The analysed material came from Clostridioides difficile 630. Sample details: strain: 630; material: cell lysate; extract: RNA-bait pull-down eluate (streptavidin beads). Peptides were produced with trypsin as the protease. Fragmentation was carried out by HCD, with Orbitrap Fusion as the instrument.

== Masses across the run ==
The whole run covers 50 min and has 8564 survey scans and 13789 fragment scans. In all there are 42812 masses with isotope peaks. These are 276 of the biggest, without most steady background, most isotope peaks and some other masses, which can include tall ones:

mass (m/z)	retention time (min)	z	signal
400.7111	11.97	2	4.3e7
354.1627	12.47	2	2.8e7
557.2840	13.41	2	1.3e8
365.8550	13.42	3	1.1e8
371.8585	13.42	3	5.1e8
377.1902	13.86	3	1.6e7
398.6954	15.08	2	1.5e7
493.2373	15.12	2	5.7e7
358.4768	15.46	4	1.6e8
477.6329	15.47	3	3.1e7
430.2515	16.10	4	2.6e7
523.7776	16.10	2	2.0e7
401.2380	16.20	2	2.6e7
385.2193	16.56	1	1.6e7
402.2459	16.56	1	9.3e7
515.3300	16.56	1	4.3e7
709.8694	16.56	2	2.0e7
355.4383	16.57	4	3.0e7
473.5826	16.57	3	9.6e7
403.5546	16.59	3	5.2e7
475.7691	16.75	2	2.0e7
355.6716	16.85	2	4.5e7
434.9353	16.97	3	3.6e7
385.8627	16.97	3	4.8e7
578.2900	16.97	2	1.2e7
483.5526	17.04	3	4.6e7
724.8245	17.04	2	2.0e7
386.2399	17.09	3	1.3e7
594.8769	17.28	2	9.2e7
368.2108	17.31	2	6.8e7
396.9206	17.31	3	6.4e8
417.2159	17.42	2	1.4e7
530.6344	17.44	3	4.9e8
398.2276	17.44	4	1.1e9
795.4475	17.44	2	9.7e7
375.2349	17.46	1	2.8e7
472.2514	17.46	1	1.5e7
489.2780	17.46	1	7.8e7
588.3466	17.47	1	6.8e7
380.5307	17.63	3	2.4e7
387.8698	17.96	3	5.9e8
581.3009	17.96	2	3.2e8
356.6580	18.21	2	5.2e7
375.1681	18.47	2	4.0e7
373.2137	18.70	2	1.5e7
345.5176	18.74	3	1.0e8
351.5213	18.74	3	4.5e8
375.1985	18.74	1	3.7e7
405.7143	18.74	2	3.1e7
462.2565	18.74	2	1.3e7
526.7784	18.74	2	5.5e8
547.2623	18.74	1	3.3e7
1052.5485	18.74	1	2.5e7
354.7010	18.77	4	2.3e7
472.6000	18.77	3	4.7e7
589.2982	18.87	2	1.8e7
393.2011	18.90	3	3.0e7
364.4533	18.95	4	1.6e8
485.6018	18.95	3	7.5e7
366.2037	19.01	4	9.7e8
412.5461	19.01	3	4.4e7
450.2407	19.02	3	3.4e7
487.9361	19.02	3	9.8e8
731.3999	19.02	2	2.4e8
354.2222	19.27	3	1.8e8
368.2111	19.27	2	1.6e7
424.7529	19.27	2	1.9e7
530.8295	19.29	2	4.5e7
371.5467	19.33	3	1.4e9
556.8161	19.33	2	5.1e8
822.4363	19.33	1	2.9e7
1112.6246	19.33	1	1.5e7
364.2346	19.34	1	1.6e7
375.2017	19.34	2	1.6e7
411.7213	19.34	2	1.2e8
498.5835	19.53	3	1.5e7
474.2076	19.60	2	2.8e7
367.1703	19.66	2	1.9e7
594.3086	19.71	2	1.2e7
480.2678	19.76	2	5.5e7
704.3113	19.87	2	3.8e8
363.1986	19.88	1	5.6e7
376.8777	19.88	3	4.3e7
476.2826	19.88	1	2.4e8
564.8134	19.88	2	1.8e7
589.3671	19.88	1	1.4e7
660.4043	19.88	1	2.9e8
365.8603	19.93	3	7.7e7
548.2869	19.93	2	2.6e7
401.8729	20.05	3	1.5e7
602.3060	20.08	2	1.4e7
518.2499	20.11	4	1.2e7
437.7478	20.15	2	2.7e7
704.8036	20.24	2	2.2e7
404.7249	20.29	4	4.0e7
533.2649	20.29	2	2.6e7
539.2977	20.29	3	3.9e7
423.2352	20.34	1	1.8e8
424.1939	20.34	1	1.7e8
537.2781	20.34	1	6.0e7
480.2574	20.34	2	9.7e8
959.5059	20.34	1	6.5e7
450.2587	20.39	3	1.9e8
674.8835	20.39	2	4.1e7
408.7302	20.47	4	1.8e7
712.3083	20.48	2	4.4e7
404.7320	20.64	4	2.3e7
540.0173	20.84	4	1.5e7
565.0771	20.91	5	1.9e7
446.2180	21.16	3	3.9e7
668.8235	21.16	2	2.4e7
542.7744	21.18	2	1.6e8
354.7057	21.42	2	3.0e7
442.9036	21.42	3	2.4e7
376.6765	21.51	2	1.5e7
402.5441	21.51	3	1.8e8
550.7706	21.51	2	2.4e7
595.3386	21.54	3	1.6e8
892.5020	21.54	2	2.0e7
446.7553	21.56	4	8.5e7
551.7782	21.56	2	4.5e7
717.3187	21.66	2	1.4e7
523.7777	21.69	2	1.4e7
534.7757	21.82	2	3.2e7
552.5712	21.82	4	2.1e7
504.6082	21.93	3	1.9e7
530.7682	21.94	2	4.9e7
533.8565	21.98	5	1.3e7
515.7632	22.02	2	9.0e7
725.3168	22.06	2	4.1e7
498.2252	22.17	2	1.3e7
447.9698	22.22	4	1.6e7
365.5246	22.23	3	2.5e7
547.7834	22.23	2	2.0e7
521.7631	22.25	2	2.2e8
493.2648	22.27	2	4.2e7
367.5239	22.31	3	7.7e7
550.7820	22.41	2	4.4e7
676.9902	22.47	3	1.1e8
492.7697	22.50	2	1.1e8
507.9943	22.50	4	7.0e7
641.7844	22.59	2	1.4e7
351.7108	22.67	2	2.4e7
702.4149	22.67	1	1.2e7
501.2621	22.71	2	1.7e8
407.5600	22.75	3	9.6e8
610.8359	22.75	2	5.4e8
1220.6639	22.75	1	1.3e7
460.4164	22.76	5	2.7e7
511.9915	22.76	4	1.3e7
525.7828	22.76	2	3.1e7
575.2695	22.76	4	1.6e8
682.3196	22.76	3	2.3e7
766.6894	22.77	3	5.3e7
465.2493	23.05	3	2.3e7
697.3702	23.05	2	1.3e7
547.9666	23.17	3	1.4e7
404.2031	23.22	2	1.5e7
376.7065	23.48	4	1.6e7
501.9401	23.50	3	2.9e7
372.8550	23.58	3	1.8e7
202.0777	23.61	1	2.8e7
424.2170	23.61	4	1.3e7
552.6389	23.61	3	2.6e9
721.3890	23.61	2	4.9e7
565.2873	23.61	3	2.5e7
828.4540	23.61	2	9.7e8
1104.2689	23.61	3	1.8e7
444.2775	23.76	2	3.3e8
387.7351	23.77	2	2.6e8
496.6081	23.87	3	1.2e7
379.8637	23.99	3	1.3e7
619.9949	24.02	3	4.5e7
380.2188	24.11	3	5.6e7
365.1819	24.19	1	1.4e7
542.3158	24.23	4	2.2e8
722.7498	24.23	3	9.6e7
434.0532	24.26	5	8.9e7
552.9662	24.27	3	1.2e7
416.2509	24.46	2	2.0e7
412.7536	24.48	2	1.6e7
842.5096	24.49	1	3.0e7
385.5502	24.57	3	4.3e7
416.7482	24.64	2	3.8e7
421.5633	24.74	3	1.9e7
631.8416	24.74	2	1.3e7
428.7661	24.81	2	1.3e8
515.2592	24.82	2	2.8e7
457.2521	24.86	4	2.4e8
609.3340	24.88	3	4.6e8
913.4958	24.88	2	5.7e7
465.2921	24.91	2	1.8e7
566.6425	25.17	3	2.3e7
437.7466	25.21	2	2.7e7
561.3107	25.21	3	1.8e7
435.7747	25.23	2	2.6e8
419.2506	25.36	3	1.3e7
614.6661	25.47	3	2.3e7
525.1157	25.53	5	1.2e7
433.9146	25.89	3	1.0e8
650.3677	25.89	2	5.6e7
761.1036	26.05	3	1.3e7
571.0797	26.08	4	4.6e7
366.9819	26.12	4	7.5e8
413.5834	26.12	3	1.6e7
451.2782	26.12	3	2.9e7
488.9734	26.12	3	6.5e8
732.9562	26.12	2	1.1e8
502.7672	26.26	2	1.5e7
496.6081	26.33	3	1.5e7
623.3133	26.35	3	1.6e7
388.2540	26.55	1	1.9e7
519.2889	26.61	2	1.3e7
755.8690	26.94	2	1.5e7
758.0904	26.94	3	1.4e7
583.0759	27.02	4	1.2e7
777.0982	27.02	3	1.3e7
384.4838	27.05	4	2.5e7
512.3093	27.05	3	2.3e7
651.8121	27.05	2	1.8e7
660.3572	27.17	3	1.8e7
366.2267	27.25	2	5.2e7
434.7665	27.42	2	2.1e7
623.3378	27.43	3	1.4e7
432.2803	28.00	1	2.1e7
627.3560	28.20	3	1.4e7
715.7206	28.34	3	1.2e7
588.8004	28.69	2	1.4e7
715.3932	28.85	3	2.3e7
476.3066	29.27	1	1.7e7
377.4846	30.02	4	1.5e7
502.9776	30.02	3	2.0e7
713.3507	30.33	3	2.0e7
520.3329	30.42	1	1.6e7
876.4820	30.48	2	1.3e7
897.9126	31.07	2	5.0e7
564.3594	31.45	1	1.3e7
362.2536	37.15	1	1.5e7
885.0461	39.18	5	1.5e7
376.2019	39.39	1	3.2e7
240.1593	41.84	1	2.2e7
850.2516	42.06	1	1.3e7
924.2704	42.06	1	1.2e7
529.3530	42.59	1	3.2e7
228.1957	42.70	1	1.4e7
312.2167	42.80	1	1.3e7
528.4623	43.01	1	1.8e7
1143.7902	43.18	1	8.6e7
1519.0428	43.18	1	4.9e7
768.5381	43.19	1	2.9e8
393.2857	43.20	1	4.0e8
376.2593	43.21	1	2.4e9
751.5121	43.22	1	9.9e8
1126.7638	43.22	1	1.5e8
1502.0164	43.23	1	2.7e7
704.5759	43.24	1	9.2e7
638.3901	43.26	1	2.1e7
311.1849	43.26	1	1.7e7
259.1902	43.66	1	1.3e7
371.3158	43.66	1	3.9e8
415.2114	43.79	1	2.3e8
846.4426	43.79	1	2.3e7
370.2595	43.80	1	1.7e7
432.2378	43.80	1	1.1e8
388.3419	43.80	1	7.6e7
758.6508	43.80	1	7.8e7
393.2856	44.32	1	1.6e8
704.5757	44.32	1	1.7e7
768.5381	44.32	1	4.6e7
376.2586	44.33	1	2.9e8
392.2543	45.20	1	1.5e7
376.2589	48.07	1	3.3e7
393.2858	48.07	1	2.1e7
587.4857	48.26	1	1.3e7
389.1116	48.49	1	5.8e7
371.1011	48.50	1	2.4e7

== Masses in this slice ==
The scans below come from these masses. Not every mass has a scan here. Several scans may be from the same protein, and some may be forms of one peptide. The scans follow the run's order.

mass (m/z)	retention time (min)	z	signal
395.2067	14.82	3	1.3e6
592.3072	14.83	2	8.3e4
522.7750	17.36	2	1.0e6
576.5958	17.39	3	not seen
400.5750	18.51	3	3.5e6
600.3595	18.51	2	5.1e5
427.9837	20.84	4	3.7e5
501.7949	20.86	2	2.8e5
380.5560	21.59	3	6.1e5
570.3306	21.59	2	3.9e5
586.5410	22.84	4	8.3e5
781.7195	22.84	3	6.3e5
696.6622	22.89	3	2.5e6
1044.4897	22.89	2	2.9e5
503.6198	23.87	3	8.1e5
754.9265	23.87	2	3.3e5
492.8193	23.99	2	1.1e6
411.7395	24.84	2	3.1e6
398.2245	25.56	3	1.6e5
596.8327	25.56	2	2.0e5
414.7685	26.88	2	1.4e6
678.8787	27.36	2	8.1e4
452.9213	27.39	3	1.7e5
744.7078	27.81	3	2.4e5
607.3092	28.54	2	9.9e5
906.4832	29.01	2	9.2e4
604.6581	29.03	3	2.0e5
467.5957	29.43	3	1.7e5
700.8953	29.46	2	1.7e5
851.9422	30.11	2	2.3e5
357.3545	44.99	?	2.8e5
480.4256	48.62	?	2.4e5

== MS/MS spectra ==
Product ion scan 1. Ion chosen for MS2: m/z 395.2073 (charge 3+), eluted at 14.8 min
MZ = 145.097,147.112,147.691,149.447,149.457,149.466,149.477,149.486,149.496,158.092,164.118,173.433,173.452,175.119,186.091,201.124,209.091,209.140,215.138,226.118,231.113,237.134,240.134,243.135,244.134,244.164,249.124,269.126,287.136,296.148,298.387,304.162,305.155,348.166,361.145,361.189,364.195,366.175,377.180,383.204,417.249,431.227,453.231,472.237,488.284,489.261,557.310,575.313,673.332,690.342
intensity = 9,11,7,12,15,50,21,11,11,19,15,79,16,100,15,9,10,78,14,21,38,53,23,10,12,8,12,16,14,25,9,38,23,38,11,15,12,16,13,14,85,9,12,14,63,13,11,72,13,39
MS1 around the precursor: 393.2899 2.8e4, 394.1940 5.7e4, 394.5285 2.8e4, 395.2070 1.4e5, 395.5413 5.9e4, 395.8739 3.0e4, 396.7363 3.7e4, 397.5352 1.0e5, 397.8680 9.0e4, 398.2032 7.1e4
Assignment: HVEKDSALER
Chance of being right: 99%
Protein: Class III stress response-related ATPase, AAA+ superfamily (clpC, Q18CA9)
Interpreted peaks: 158.092 -> y1-NH3, 175.119 -> y1, 209.140 -> a2, 215.138 -> internal LE-CO, 237.134 -> b2, 243.135 -> internal LE, 287.136 -> y2-NH3, 296.148 -> b5-H2O++, 304.162 -> y2, 305.155 -> b5++, 348.166 -> b3-H2O, 366.175 -> b3, 417.249 -> y3, 472.237 -> internal VEKD, 488.284 -> y4, 557.310 -> y5-H2O, 575.313 -> y5, 690.342 -> y6

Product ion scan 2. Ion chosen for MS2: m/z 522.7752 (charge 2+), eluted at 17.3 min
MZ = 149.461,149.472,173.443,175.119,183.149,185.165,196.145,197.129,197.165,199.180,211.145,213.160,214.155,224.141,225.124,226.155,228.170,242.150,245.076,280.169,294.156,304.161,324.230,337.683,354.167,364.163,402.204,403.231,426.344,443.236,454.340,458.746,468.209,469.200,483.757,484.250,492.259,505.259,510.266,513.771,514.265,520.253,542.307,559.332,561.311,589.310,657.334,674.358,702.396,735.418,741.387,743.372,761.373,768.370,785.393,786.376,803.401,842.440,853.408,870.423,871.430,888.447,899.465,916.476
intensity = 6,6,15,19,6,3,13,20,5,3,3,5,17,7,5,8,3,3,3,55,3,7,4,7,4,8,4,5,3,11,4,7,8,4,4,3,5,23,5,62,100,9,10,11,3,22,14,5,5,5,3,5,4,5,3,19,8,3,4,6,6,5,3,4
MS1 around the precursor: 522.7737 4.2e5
Assignment: QLEDVRER
Chance of being right: 99%
Protein: Class III stress response-related ATPase, AAA+ superfamily (clpC, Q18CA9)
Interpreted peaks: 175.119 -> y1, 214.155 -> a2, 224.141 -> b2-H2O, 225.124 -> b2-NH3, 242.150 -> b2, 245.076 -> internal ED, 280.169 -> y4++, 304.161 -> y2, 337.683 -> y5++, 354.167 -> b3-NH3, 402.204 -> y6++, 443.236 -> y3-NH3, 458.746 -> y7++, 468.209 -> b4-H2O, 513.771 -> precursor-H2O++, 514.265 -> precursor-NH3++, 542.307 -> y4-NH3, 559.332 -> y4, 657.334 -> y5-NH3, 674.358 -> y5, 741.387 -> b6, 785.393 -> y6-H2O, 786.376 -> y6-NH3, 803.401 -> y6, 853.408 -> b7-NH3, 899.465 -> y7-NH3, 916.476 -> y7

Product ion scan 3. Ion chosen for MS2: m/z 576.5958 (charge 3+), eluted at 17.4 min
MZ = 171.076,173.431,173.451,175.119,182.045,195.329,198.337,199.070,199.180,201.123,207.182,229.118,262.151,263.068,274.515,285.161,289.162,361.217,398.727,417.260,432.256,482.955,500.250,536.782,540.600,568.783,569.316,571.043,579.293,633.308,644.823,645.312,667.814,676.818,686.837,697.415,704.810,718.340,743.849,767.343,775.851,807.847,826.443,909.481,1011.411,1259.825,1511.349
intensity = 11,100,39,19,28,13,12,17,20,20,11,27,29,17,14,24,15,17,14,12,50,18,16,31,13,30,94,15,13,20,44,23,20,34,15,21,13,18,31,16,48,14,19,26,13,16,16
Assignment: IDM(ox)SEYM(ox)EKHAVSR
Chance of being right: 99%
Protein: Class III stress response-related ATPase, AAA+ superfamily (clpC, Q18CA9)
Interpreted peaks: 175.119 -> y1, 201.123 -> a2, 229.118 -> b2, 262.151 -> y2, 285.161 -> y5++, 361.217 -> y3, 432.256 -> y4, 536.782 -> y9-CH4SO++, 568.783 -> y9++, 569.316 -> y5, 633.308 -> y10++, 667.814 -> y11-H2O++, 676.818 -> y11++, 697.415 -> y6, 775.851 -> y13-CH4SO++, 807.847 -> y13++, 826.443 -> y7

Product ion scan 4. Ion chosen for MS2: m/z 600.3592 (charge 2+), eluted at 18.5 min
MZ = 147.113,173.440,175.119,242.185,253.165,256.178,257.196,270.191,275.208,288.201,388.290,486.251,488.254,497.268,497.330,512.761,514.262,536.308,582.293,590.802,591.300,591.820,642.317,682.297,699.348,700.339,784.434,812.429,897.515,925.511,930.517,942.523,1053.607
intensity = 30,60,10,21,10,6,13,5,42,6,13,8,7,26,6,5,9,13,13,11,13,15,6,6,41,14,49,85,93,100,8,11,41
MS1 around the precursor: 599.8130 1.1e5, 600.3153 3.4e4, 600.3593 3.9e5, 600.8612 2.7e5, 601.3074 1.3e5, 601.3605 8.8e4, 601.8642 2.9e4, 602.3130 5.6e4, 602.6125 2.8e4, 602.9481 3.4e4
Assignment: IRDEQGLLKK
Chance of being right: 99%
Protein: Class III stress response-related ATPase, AAA+ superfamily (clpC, Q18CA9)
Interpreted peaks: 147.113 -> y1, 242.185 -> internal LK, 253.165 -> b2-NH3, 257.196 -> y2-H2O, 270.191 -> b2, 275.208 -> y2, 388.290 -> y3, 514.262 -> b4, 642.317 -> b5, 699.348 -> b6, 784.434 -> a7, 812.429 -> b7, 897.515 -> a8, 925.511 -> b8, 930.517 -> y8, 1053.607 -> b9

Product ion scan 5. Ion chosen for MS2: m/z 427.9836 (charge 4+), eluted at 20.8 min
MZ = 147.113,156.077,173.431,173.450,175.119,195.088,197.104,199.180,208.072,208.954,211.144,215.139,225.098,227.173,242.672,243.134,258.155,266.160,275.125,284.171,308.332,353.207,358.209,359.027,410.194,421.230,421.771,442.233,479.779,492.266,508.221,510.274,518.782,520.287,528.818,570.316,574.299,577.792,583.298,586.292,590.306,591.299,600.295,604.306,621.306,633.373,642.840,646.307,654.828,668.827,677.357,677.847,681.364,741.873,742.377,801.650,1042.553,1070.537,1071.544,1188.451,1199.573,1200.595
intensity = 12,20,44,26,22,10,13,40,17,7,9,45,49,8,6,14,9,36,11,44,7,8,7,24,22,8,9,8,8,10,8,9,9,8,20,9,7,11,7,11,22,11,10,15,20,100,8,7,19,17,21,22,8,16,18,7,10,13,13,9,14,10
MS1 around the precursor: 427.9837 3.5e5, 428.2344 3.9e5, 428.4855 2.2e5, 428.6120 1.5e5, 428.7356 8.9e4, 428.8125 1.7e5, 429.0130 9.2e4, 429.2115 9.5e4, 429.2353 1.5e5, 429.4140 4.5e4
Assignment: ILEGLRDKYEAHHK
Chance of being right: 98%
Protein: Class III stress response-related ATPase, AAA+ superfamily (clpC, Q18CA9)
Interpreted peaks: 147.113 -> y1, 199.180 -> a2, 227.173 -> b2, 266.160 -> y2-H2O, 284.171 -> y2, 421.230 -> y3, 492.266 -> y4, 583.298 -> y9-H2O++, 621.306 -> y5, 677.357 -> y11++, 741.873 -> y12++, 742.377 -> y12++ iso1

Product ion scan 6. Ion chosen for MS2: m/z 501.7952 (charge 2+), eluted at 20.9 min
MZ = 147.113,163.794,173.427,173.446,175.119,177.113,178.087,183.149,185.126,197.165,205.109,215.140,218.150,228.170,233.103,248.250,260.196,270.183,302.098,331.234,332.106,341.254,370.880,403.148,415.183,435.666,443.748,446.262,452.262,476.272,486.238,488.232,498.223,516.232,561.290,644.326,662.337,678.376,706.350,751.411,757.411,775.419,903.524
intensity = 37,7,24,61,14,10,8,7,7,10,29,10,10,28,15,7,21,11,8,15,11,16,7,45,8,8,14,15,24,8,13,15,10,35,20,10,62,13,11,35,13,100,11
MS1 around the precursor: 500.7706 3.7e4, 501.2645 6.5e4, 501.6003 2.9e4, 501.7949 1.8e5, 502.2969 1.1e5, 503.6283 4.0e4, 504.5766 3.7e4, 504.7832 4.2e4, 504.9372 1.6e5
Assignment: VKITDDAIK
Chance of being right: 99%
Protein: Class III stress response-related ATPase, AAA+ superfamily (clpC, Q18CA9)
Interpreted peaks: 147.113 -> y1, 215.140 -> internal IT, 228.170 -> b2, 260.196 -> y2, 302.098 -> internal DDA, 331.234 -> y3, 332.106 -> internal TDD, 341.254 -> b3, 403.148 -> internal TDDA, 415.183 -> internal DDAI, 443.748 -> y8-NH3++, 446.262 -> y4, 452.262 -> y8++, 561.290 -> y5, 644.326 -> y6-H2O, 662.337 -> y6, 757.411 -> y7-H2O, 775.419 -> y7, 903.524 -> y8

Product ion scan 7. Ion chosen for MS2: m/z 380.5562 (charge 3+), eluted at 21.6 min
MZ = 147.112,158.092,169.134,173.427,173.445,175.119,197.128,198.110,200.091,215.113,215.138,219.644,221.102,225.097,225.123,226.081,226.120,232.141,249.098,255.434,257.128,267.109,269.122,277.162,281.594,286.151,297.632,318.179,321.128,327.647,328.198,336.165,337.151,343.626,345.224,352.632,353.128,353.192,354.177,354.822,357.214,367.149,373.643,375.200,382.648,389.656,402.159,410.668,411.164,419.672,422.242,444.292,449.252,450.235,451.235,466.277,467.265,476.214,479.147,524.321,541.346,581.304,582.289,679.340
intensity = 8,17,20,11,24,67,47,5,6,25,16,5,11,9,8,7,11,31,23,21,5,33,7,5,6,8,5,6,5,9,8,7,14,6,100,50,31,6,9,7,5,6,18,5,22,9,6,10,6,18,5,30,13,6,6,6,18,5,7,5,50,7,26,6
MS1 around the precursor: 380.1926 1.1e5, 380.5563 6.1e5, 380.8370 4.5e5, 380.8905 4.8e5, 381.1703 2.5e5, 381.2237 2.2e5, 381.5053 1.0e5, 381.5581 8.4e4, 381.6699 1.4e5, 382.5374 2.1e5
Assignment: QNKIDPVIGR
Chance of being right: 99%
Protein: Class III stress response-related ATPase, AAA+ superfamily (clpC, Q18CA9)
Interpreted peaks: 158.092 -> y1-NH3, 169.134 -> internal PV-CO, 175.119 -> y1, 197.128 -> internal PV, 215.113 -> a2, 225.097 -> b2-H2O, 226.081 -> b2-NH3, 232.141 -> y2, 328.198 -> y3-NH3, 345.224 -> y3, 353.192 -> b3-H2O, 354.177 -> b3-NH3, 357.214 -> internal KID, 444.292 -> y4, 466.277 -> b4-H2O, 467.265 -> b4-NH3, 524.321 -> y5-NH3, 541.346 -> y5, 581.304 -> b5-H2O, 582.289 -> b5-NH3, 679.340 -> b6-NH3

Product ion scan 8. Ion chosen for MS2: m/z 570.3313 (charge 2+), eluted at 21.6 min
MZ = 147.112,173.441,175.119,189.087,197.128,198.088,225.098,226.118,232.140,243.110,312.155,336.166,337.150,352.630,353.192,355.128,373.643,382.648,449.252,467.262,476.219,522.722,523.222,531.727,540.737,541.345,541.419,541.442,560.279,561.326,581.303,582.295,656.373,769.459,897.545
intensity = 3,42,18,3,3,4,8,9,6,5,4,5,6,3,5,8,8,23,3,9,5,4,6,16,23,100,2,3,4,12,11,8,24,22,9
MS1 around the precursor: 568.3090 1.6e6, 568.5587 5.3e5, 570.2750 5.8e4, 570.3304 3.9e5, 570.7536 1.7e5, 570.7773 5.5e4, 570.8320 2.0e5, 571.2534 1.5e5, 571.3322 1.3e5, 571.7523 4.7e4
The same neutral mass as scan 7, in a different charge state and at about the same time. Recurring here: that scan's y1, y2 and y5.
Assignment: QNKIDPVIGR
Chance of being right: 99%
Protein: Class III stress response-related ATPase, AAA+ superfamily (clpC, Q18CA9)
Interpreted peaks: 175.119 -> y1, 197.128 -> internal PV, 225.098 -> b2-H2O, 232.140 -> y2, 243.110 -> b2, 312.155 -> internal DPV, 353.192 -> b3-H2O, 467.262 -> b4-NH3, 541.345 -> y5, 561.326 -> precursor-H2O++, 581.303 -> b5-H2O, 582.295 -> b5-NH3, 656.373 -> y6, 769.459 -> y7, 897.545 -> y8

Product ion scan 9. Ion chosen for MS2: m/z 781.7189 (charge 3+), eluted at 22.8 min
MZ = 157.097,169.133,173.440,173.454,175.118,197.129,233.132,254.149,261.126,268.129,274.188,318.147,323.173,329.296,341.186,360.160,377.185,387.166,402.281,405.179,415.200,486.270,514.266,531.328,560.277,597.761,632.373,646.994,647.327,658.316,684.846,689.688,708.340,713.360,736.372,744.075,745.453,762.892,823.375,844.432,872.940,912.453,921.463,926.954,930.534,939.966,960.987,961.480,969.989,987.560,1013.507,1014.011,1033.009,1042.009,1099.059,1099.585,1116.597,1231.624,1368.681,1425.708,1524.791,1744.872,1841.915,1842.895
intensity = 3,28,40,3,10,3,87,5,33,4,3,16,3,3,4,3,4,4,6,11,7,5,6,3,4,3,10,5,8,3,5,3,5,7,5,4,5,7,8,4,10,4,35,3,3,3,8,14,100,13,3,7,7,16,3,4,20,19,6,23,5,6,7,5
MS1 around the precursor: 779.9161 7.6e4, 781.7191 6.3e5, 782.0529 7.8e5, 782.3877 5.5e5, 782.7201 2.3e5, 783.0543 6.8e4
Assignment: M(ox)IGSPPGYVGHDEGGQLTEKVR
Chance of being right: 99%
Protein: Class III stress response-related ATPase, AAA+ superfamily (clpC, Q18CA9)
Interpreted peaks: 157.097 -> internal VG, 175.118 -> y1, 197.129 -> b2-CH4SO, 233.132 -> a2, 254.149 -> b3-CH4SO, 261.126 -> b2, 274.188 -> y2, 318.147 -> b3, 377.185 -> a4, 387.166 -> b4-H2O, 402.281 -> y3, 405.179 -> b4, 415.200 -> internal PPGY, 514.266 -> internal PPGYV, 531.328 -> y4, 632.373 -> y5, 684.846 -> y12++, 713.360 -> y13++, 745.453 -> y6, 762.892 -> y14++, 844.432 -> y15++, 872.940 -> y16++, 912.453 -> y17-H2O++, 921.463 -> y17++, 930.534 -> y8, 960.987 -> y18-H2O++, 961.480 -> y18-NH3++, 969.989 -> y18++, 987.560 -> y9, 1013.507 -> y19++, 1033.009 -> y20-H2O++, 1042.009 -> y20++, 1099.585 -> y10-NH3, 1116.597 -> y10, 1231.624 -> y11, 1368.681 -> y12, 1425.708 -> y13, 1524.791 -> y14, 1744.872 -> y16, 1841.915 -> y17

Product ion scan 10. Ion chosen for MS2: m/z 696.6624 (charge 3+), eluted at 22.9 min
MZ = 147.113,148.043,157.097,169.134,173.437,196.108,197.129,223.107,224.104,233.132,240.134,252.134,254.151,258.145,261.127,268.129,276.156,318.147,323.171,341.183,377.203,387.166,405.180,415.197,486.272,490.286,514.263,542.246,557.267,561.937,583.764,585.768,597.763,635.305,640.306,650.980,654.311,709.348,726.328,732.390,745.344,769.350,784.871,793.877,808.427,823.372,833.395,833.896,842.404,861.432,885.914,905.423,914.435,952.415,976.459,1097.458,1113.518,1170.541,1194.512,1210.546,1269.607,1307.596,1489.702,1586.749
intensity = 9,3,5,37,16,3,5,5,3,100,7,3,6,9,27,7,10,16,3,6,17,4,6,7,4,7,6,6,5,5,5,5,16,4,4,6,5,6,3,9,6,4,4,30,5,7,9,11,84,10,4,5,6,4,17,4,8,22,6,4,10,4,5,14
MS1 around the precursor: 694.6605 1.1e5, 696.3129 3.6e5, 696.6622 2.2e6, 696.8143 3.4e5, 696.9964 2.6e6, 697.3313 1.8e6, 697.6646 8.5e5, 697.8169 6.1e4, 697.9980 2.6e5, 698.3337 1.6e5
Relative to scan 9, the neutral mass is about 255.17 Da lighter. The peaks in common include scan 9's b2, b3 and b4. Moved by the same mass: that scan's y3 to 147.113 (y1 here), y4 to 276.156 (y2 here), y5 to 377.203 (y3 here), y6 to 490.286 (y4 here), y9 to 732.390 (y7 here).
Assignment: M(ox)IGSPPGYVGHDEGGQLTEK
Chance of being right: 99%
Protein: Class III stress response-related ATPase, AAA+ superfamily (clpC, Q18CA9)
Interpreted peaks: 147.113 -> y1, 157.097 -> internal VG, 197.129 -> b2-CH4SO, 233.132 -> a2, 252.134 -> internal PPG, 254.151 -> b3-CH4SO, 258.145 -> y2-H2O, 261.127 -> b2, 276.156 -> y2, 318.147 -> b3, 341.183 -> b4-CH4SO, 377.203 -> y3, 387.166 -> b4-H2O, 405.180 -> b4, 415.197 -> internal PPGY, 490.286 -> y4, 514.263 -> internal PPGYV, 557.267 -> y10++, 585.768 -> y11++, 635.305 -> y12++, 732.390 -> y7, 745.344 -> y14++, 784.871 -> y15-H2O++, 793.877 -> y15++, 833.395 -> y16-H2O++, 833.896 -> y16-NH3++, 842.404 -> y16++, 861.432 -> y8, 885.914 -> y17++, 905.423 -> y18-H2O++, 914.435 -> y18++, 976.459 -> y9, 1113.518 -> y10, 1170.541 -> y11, 1269.607 -> y12, 1489.702 -> y14, 1586.749 -> y15

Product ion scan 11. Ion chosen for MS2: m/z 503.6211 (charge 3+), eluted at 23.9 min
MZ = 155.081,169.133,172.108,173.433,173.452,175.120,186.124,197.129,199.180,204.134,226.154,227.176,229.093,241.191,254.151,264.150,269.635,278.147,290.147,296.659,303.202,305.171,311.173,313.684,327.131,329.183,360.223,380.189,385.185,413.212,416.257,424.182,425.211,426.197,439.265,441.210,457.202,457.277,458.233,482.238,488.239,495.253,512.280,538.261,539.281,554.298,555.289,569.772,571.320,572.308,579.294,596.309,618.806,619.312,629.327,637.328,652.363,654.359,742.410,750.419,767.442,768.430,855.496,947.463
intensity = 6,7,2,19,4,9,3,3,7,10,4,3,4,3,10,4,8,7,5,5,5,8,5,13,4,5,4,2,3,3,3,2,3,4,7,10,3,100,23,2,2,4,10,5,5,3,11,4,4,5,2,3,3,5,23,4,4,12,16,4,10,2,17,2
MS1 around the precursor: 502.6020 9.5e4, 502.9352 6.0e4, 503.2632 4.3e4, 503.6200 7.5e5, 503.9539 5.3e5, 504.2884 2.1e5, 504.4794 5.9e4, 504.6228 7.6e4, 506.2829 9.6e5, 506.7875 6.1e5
Assignment: TKNNPVLIGDPGVGK
Chance of being right: 99%
Protein: Class III stress response-related ATPase, AAA+ superfamily (clpC, Q18CA9)
Interpreted peaks: 155.081 -> internal PG, 169.133 -> internal PV-CO, 186.124 -> y2-H2O, 197.129 -> internal PV, 199.180 -> internal LI-CO, 204.134 -> y2, 227.176 -> internal LI, 229.093 -> internal NN, 254.151 -> internal PGV, 269.635 -> b5-NH3++, 278.147 -> b5++, 303.202 -> y3, 311.173 -> internal NPV, 327.131 -> internal GDPG, 360.223 -> y4, 425.211 -> internal NNPV, 441.210 -> b4-NH3, 457.277 -> y5, 458.233 -> b4, 538.261 -> b5-NH3, 554.298 -> y6-H2O, 555.289 -> b5, 572.308 -> y6, 629.327 -> y7, 637.328 -> b6-NH3, 654.359 -> b6, 742.410 -> y8, 750.419 -> b7-NH3, 767.442 -> b7, 855.496 -> y9

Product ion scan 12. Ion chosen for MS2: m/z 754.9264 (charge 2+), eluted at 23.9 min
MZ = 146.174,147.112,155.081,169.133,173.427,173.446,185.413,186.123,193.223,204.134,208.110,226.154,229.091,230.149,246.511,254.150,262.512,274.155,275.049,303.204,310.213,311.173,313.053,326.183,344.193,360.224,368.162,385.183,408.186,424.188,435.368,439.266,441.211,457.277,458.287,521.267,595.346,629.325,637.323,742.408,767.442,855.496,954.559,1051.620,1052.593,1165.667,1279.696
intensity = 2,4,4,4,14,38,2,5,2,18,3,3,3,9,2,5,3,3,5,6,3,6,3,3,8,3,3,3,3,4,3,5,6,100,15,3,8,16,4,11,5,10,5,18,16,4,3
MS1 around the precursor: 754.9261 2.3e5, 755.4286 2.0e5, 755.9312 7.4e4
The same neutral mass as scan 11, at another charge and at about the same time. Shared peaks include scan 11's b7, y2, y3, y4, y5, y7, y8 and y9.
Assignment: TKNNPVLIGDPGVGK
Chance of being right: 99%
Protein: Class III stress response-related ATPase, AAA+ superfamily (clpC, Q18CA9)
Interpreted peaks: 147.112 -> y1, 155.081 -> internal PG, 186.123 -> y2-H2O, 204.134 -> y2, 229.091 -> internal NN, 230.149 -> b2, 254.150 -> internal PGV, 303.204 -> y3, 310.213 -> internal PVL, 311.173 -> internal NPV, 326.183 -> b3-H2O, 344.193 -> b3, 360.224 -> y4, 441.211 -> b4-NH3, 457.277 -> y5, 595.346 -> internal PVLIGD, 629.325 -> y7, 637.323 -> b6-NH3, 742.408 -> y8, 767.442 -> b7, 855.496 -> y9, 954.559 -> y10, 1051.620 -> y11, 1165.667 -> y12, 1279.696 -> y13

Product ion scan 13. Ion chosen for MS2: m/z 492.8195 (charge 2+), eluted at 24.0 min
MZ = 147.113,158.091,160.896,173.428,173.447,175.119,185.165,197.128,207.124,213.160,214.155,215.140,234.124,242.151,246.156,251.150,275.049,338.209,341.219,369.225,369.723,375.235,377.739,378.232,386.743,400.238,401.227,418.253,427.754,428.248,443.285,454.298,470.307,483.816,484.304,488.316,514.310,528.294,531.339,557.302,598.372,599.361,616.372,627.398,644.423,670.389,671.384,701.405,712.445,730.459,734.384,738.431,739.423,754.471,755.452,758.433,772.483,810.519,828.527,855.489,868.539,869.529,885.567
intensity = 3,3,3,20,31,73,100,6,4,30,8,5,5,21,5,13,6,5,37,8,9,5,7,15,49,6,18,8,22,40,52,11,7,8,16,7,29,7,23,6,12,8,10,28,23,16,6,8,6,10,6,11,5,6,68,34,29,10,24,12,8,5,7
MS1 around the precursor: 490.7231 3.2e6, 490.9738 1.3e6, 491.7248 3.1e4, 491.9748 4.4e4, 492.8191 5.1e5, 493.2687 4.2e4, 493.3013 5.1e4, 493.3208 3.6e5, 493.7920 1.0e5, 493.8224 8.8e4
Assignment: VIQILSRR
Chance of being right: 99%
Protein: Class III stress response-related ATPase, AAA+ superfamily (clpC, Q18CA9)
Interpreted peaks: 158.091 -> y1-NH3, 175.119 -> y1, 185.165 -> a2, 213.160 -> b2, 214.155 -> internal IQ-CO, 242.151 -> internal IQ, 341.219 -> b3, 377.739 -> y6-H2O++, 378.232 -> y6-NH3++, 386.743 -> y6++, 400.238 -> y3-H2O, 401.227 -> y3-NH3, 418.253 -> y3, 443.285 -> y7++, 454.298 -> b4, 470.307 -> internal ILSR, 483.816 -> precursor-H2O++, 484.304 -> precursor-NH3++, 514.310 -> y4-NH3, 531.339 -> y4, 627.398 -> y5-NH3, 644.423 -> y5, 754.471 -> y6-H2O, 755.452 -> y6-NH3, 772.483 -> y6, 810.519 -> b7, 868.539 -> y7-NH3, 885.567 -> y7

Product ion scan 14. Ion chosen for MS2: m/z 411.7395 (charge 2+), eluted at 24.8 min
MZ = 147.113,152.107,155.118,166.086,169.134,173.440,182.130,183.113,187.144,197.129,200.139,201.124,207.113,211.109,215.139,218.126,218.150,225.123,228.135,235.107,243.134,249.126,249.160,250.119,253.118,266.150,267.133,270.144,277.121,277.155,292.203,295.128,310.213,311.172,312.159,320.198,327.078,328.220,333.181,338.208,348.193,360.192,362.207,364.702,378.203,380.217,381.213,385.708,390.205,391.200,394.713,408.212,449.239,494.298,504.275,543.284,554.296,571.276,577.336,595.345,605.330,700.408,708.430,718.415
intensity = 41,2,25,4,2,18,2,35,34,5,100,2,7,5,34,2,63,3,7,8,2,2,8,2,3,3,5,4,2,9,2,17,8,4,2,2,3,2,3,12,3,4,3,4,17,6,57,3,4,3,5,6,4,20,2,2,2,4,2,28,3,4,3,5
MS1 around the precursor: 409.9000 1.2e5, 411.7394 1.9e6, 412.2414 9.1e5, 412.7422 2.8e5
Assignment: NLTLYAK
Chance of being right: 95%
Protein: Class III stress response-related ATPase, AAA+ superfamily (clpC, Q18CA9)
Interpreted peaks: 147.113 -> y1, 187.144 -> internal LT-CO, 197.129 -> internal LT-H2O, 200.139 -> a2, 201.124 -> y2-NH3, 207.113 -> internal YA-CO, 211.109 -> b2-NH3, 215.139 -> internal LT, 218.150 -> y2, 228.135 -> b2, 235.107 -> internal YA, 249.160 -> internal LY-CO, 277.155 -> internal LY, 311.172 -> b3-H2O, 312.159 -> b3-NH3, 348.193 -> internal LYA, 360.192 -> internal TLY-H2O, 378.203 -> internal TLY, 381.213 -> y3, 449.239 -> internal TLYA, 494.298 -> y4, 577.336 -> y5-H2O, 595.345 -> y5, 605.330 -> b5, 708.430 -> y6

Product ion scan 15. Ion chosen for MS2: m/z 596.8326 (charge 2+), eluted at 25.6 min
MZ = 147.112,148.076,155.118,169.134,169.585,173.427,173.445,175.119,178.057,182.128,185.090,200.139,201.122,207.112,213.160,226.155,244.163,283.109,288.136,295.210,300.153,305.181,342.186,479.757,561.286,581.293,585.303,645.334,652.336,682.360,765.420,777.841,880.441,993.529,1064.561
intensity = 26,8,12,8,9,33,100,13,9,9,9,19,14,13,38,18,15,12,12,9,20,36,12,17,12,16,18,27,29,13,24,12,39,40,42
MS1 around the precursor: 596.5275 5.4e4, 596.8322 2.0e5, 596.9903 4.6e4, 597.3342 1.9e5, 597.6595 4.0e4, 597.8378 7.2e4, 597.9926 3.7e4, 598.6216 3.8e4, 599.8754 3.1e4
Assignment: KAIDLAFESAK
Chance of being right: 99%
Protein: Class III stress response-related ATPase, AAA+ superfamily (clpC, Q18CA9)
Interpreted peaks: 147.112 -> y1, 182.128 -> b2-H2O, 200.139 -> b2, 201.122 -> y2-NH3, 295.210 -> b3-H2O, 300.153 -> internal AID, 305.181 -> y3, 581.293 -> y5, 652.336 -> y6, 765.420 -> y7, 880.441 -> y8, 993.529 -> y9, 1064.561 -> y10

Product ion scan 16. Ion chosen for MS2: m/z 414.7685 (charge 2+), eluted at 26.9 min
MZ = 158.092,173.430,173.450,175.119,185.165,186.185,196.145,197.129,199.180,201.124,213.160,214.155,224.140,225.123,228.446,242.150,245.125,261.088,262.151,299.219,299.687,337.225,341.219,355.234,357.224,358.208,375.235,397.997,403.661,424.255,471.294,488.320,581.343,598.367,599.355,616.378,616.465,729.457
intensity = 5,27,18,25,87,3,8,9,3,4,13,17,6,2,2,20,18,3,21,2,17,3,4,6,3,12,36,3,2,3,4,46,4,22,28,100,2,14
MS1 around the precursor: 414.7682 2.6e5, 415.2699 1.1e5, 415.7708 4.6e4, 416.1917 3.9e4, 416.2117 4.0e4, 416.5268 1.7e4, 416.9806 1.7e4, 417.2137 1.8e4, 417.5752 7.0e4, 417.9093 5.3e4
Relative to scan 13, the neutral mass is about 156.10 Da lighter. The peaks in common include scan 13's b2, b3 and y1. Moved by the same mass: that scan's y3 to 262.151 (y2 here), y4 to 375.235 (y3 here), y5 to 488.320 (y4 here), y6 to 616.378 (y5 here), y7 to 729.457 (y6 here).
Assignment: VIQILSR
Chance of being right: 99%
Protein: Class III stress response-related ATPase, AAA+ superfamily (clpC, Q18CA9)
Interpreted peaks: 158.092 -> y1-NH3, 175.119 -> y1, 185.165 -> a2, 201.124 -> internal LS, 213.160 -> b2, 214.155 -> internal IQ-CO, 242.150 -> internal IQ, 245.125 -> y2-NH3, 262.151 -> y2, 299.687 -> y5-H2O++, 341.219 -> b3, 355.234 -> internal IQI, 357.224 -> y3-H2O, 358.208 -> y3-NH3, 375.235 -> y3, 471.294 -> y4-NH3, 488.320 -> y4, 598.367 -> y5-H2O, 599.355 -> y5-NH3, 616.378 -> y5, 729.457 -> y6

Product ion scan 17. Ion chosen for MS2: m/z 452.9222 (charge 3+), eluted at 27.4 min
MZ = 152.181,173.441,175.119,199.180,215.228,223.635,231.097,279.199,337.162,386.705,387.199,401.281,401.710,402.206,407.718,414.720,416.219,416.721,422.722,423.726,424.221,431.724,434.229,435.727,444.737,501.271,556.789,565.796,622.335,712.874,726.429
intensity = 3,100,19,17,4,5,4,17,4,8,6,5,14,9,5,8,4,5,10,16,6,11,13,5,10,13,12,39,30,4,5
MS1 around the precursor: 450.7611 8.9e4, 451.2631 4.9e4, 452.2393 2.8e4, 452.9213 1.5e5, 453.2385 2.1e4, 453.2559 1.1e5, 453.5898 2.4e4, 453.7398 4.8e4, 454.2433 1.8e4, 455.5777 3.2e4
Assignment: ILEEEADRLLR
Chance of being right: 99%
Protein: Class III stress response-related ATPase, AAA+ superfamily (clpC, Q18CA9)
Interpreted peaks: 175.119 -> y1, 199.180 -> a2, 279.199 -> y4++, 401.281 -> y3, 501.271 -> y8++, 556.789 -> y9-H2O++, 565.796 -> y9++, 622.335 -> y10++, 726.429 -> y6-NH3

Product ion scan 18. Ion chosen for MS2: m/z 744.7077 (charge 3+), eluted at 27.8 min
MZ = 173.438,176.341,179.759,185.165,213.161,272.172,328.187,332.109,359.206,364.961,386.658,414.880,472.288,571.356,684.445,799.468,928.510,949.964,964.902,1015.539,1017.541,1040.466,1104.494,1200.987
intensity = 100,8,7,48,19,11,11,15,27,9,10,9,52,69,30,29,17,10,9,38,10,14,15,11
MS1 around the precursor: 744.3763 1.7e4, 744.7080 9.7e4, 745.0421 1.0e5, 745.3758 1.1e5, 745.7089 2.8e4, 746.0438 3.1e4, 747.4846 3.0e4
Assignment: IVDM(ox)EGKGEEISEDIVLSPR
Chance of being right: 99%
Protein: Class III stress response-related ATPase, AAA+ superfamily (clpC, Q18CA9)
Interpreted peaks: 185.165 -> a2, 213.161 -> b2, 272.172 -> y2, 328.187 -> b3, 332.109 -> internal SED, 359.206 -> y3, 472.288 -> y4, 571.356 -> y5, 684.445 -> y6, 799.468 -> y7, 928.510 -> y8, 1015.539 -> y9, 1104.494 -> b10

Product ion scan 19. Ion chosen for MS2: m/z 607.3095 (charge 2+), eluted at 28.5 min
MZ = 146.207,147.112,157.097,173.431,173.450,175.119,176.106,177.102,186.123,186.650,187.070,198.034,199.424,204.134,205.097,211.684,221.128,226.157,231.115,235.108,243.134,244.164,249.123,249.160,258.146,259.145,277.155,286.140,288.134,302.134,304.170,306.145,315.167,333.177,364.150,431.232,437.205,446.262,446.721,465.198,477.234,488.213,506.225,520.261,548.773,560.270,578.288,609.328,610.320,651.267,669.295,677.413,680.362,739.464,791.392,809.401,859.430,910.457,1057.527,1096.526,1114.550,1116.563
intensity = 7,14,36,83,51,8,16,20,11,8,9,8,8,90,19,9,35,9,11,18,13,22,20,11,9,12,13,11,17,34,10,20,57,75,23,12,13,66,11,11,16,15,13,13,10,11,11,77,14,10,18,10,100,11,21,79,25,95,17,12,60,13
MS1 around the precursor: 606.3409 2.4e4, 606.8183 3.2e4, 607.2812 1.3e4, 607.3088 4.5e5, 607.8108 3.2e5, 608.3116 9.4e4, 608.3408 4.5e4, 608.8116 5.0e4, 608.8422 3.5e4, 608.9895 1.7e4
Assignment: VGFTEAYLEGK
Chance of being right: 99%
Protein: Class III stress response-related ATPase, AAA+ superfamily (clpC, Q18CA9)
Interpreted peaks: 147.112 -> y1, 157.097 -> b2, 177.102 -> internal GF-CO, 186.123 -> y2-H2O, 187.070 -> internal EG, 204.134 -> y2, 205.097 -> internal GF, 221.128 -> internal FT-CO, 231.115 -> internal FT-H2O, 235.108 -> internal AY, 243.134 -> internal LE, 249.123 -> internal FT, 249.160 -> internal YL-CO, 277.155 -> internal YL, 288.134 -> internal GFT-H2O, 302.134 -> internal TEA, 304.170 -> b3, 306.145 -> internal GFT, 315.167 -> y3-H2O, 333.177 -> y3, 364.150 -> internal EAY, 446.262 -> y4, 446.721 -> y8-H2O++, 465.198 -> internal TEAY, 477.234 -> internal EAYL, 520.261 -> y9-H2O++, 548.773 -> y10-H2O++, 609.328 -> y5, 680.362 -> y6, 791.392 -> y7-H2O, 809.401 -> y7, 910.457 -> y8, 1057.527 -> y9, 1096.526 -> y10-H2O, 1114.550 -> y10

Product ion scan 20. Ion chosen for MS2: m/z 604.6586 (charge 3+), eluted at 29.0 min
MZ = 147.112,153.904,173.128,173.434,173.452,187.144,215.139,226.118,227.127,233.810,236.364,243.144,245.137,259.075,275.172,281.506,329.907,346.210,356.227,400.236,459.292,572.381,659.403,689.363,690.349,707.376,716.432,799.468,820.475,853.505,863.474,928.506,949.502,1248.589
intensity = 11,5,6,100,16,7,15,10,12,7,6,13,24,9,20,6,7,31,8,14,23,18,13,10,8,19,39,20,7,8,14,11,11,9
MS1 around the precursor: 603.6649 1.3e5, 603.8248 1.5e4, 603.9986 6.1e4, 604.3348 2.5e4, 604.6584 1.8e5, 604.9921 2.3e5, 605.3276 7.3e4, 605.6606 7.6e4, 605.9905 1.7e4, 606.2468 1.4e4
Assignment: NKTLYSLEM(ox)GSLLAGAK
Chance of being right: 99%
Protein: Class III stress response-related ATPase, AAA+ superfamily (clpC, Q18CA9)
Interpreted peaks: 147.112 -> y1, 187.144 -> internal TL-CO, 215.139 -> internal TL, 226.118 -> b2-NH3, 243.144 -> b2, 275.172 -> y3, 346.210 -> y4, 459.292 -> y5, 572.381 -> y6, 659.403 -> y7, 689.363 -> b6-H2O, 690.349 -> b6-NH3, 707.376 -> b6, 716.432 -> y8, 799.468 -> y9-CH4SO, 863.474 -> y9, 928.506 -> y10-CH4SO, 949.502 -> b8

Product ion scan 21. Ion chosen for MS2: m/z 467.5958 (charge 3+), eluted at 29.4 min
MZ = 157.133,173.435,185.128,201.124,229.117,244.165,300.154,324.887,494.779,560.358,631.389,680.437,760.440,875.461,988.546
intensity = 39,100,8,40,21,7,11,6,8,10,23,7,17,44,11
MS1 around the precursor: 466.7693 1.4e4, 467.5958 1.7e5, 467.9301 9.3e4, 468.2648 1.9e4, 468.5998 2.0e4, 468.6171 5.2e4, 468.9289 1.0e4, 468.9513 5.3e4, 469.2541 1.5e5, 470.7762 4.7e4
Assignment: AIDLIDEAASKVR
Chance of being right: 99%
Protein: Class III stress response-related ATPase, AAA+ superfamily (clpC, Q18CA9)
Interpreted peaks: 157.133 -> a2, 185.128 -> b2, 201.124 -> internal ID-CO, 229.117 -> internal ID, 300.154 -> b3, 494.779 -> y9++, 560.358 -> y5, 631.389 -> y6, 760.440 -> y7, 875.461 -> y8, 988.546 -> y9

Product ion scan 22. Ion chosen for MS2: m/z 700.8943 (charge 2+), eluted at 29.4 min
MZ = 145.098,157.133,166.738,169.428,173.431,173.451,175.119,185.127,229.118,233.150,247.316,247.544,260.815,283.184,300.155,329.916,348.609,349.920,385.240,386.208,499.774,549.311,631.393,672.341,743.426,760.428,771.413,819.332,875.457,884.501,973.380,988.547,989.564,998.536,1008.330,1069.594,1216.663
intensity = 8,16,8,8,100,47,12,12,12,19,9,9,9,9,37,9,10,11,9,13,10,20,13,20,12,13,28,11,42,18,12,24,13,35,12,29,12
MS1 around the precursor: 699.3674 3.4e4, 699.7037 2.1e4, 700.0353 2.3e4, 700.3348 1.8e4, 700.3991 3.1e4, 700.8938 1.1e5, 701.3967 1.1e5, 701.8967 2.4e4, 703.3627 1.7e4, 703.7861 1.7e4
The same neutral mass as scan 21, in a different charge state and at about the same time. Shared peaks include that scan's b2, b3, y6, y7, y8 and y9.
Assignment: AIDLIDEAASKVR
Chance of being right: 99%
Protein: Class III stress response-related ATPase, AAA+ superfamily (clpC, Q18CA9)
Interpreted peaks: 157.133 -> a2, 175.119 -> y1, 185.127 -> b2, 300.155 -> b3, 631.393 -> y6, 760.428 -> y7, 875.457 -> y8, 988.547 -> y9, 1216.663 -> y11

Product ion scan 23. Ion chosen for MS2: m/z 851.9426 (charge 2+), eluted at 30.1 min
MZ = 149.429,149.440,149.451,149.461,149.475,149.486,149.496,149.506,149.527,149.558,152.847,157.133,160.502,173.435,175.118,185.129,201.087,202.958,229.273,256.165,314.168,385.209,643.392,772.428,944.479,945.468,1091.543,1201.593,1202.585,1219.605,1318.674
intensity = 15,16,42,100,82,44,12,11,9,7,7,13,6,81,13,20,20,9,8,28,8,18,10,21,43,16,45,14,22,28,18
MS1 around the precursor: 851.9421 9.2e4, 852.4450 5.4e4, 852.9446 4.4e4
Assignment: ALAEVQFGDENQIIR
Chance of being right: 99%
Protein: Class III stress response-related ATPase, AAA+ superfamily (clpC, Q18CA9)
Interpreted peaks: 157.133 -> a2, 175.118 -> y1, 185.129 -> b2, 256.165 -> b3, 314.168 -> internal LAE, 385.209 -> b4, 643.392 -> y5, 772.428 -> y6, 944.479 -> y8, 1091.543 -> y9, 1201.593 -> y10-H2O, 1202.585 -> y10-NH3, 1219.605 -> y10, 1318.674 -> y11

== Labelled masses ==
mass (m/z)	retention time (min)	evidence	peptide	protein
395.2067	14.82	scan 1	HVEKDSALER	clpC
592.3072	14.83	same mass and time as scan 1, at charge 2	HVEKDSALER	clpC
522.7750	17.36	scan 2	QLEDVRER	clpC
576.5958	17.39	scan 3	IDM(ox)SEYM(ox)EKHAVSR	clpC
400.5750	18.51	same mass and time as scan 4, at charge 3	IRDEQGLLKK	clpC
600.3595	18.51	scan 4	IRDEQGLLKK	clpC
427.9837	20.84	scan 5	ILEGLRDKYEAHHK	clpC
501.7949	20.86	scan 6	VKITDDAIK	clpC
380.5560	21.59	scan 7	QNKIDPVIGR	clpC
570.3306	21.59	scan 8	QNKIDPVIGR	clpC
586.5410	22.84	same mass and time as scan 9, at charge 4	M(ox)IGSPPGYVGHDEGGQLTEKVR	clpC
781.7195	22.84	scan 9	M(ox)IGSPPGYVGHDEGGQLTEKVR	clpC
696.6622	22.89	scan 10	M(ox)IGSPPGYVGHDEGGQLTEK	clpC
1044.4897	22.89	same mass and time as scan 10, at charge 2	M(ox)IGSPPGYVGHDEGGQLTEK	clpC
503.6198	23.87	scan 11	TKNNPVLIGDPGVGK	clpC
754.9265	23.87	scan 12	TKNNPVLIGDPGVGK	clpC
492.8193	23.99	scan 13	VIQILSRR	clpC
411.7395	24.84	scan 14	NLTLYAK	clpC
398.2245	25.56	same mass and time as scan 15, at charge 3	KAIDLAFESAK	clpC
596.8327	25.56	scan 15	KAIDLAFESAK	clpC
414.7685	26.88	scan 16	VIQILSR	clpC
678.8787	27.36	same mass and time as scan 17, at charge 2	ILEEEADRLLR	clpC
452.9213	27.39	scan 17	ILEEEADRLLR	clpC
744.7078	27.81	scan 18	IVDM(ox)EGKGEEISEDIVLSPR	clpC
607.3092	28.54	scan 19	VGFTEAYLEGK	clpC
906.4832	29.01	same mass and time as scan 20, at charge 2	NKTLYSLEM(ox)GSLLAGAK	clpC
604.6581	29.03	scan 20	NKTLYSLEM(ox)GSLLAGAK	clpC
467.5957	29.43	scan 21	AIDLIDEAASKVR	clpC
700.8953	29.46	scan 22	AIDLIDEAASKVR	clpC
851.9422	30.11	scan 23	ALAEVQFGDENQIIR	clpC
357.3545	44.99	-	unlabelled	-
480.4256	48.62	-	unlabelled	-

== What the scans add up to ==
- Scans 1, 2, 3, 4, 5, 6, 7, 8, 9, 10, 11, 12, 13, 14, 15, 16, 17, 18, 19, 20, 21, 22 and 23: 20 peptides of Class III stress response-related ATPase, AAA+ superfamily (clpC, Q18CA9). These scans cover residues 12-22, 53-83, 174-190, 197-219, 241-257, 329-338, 356-378, 397-409, 448-465, 496-506 and 562-612 of its 815 residues.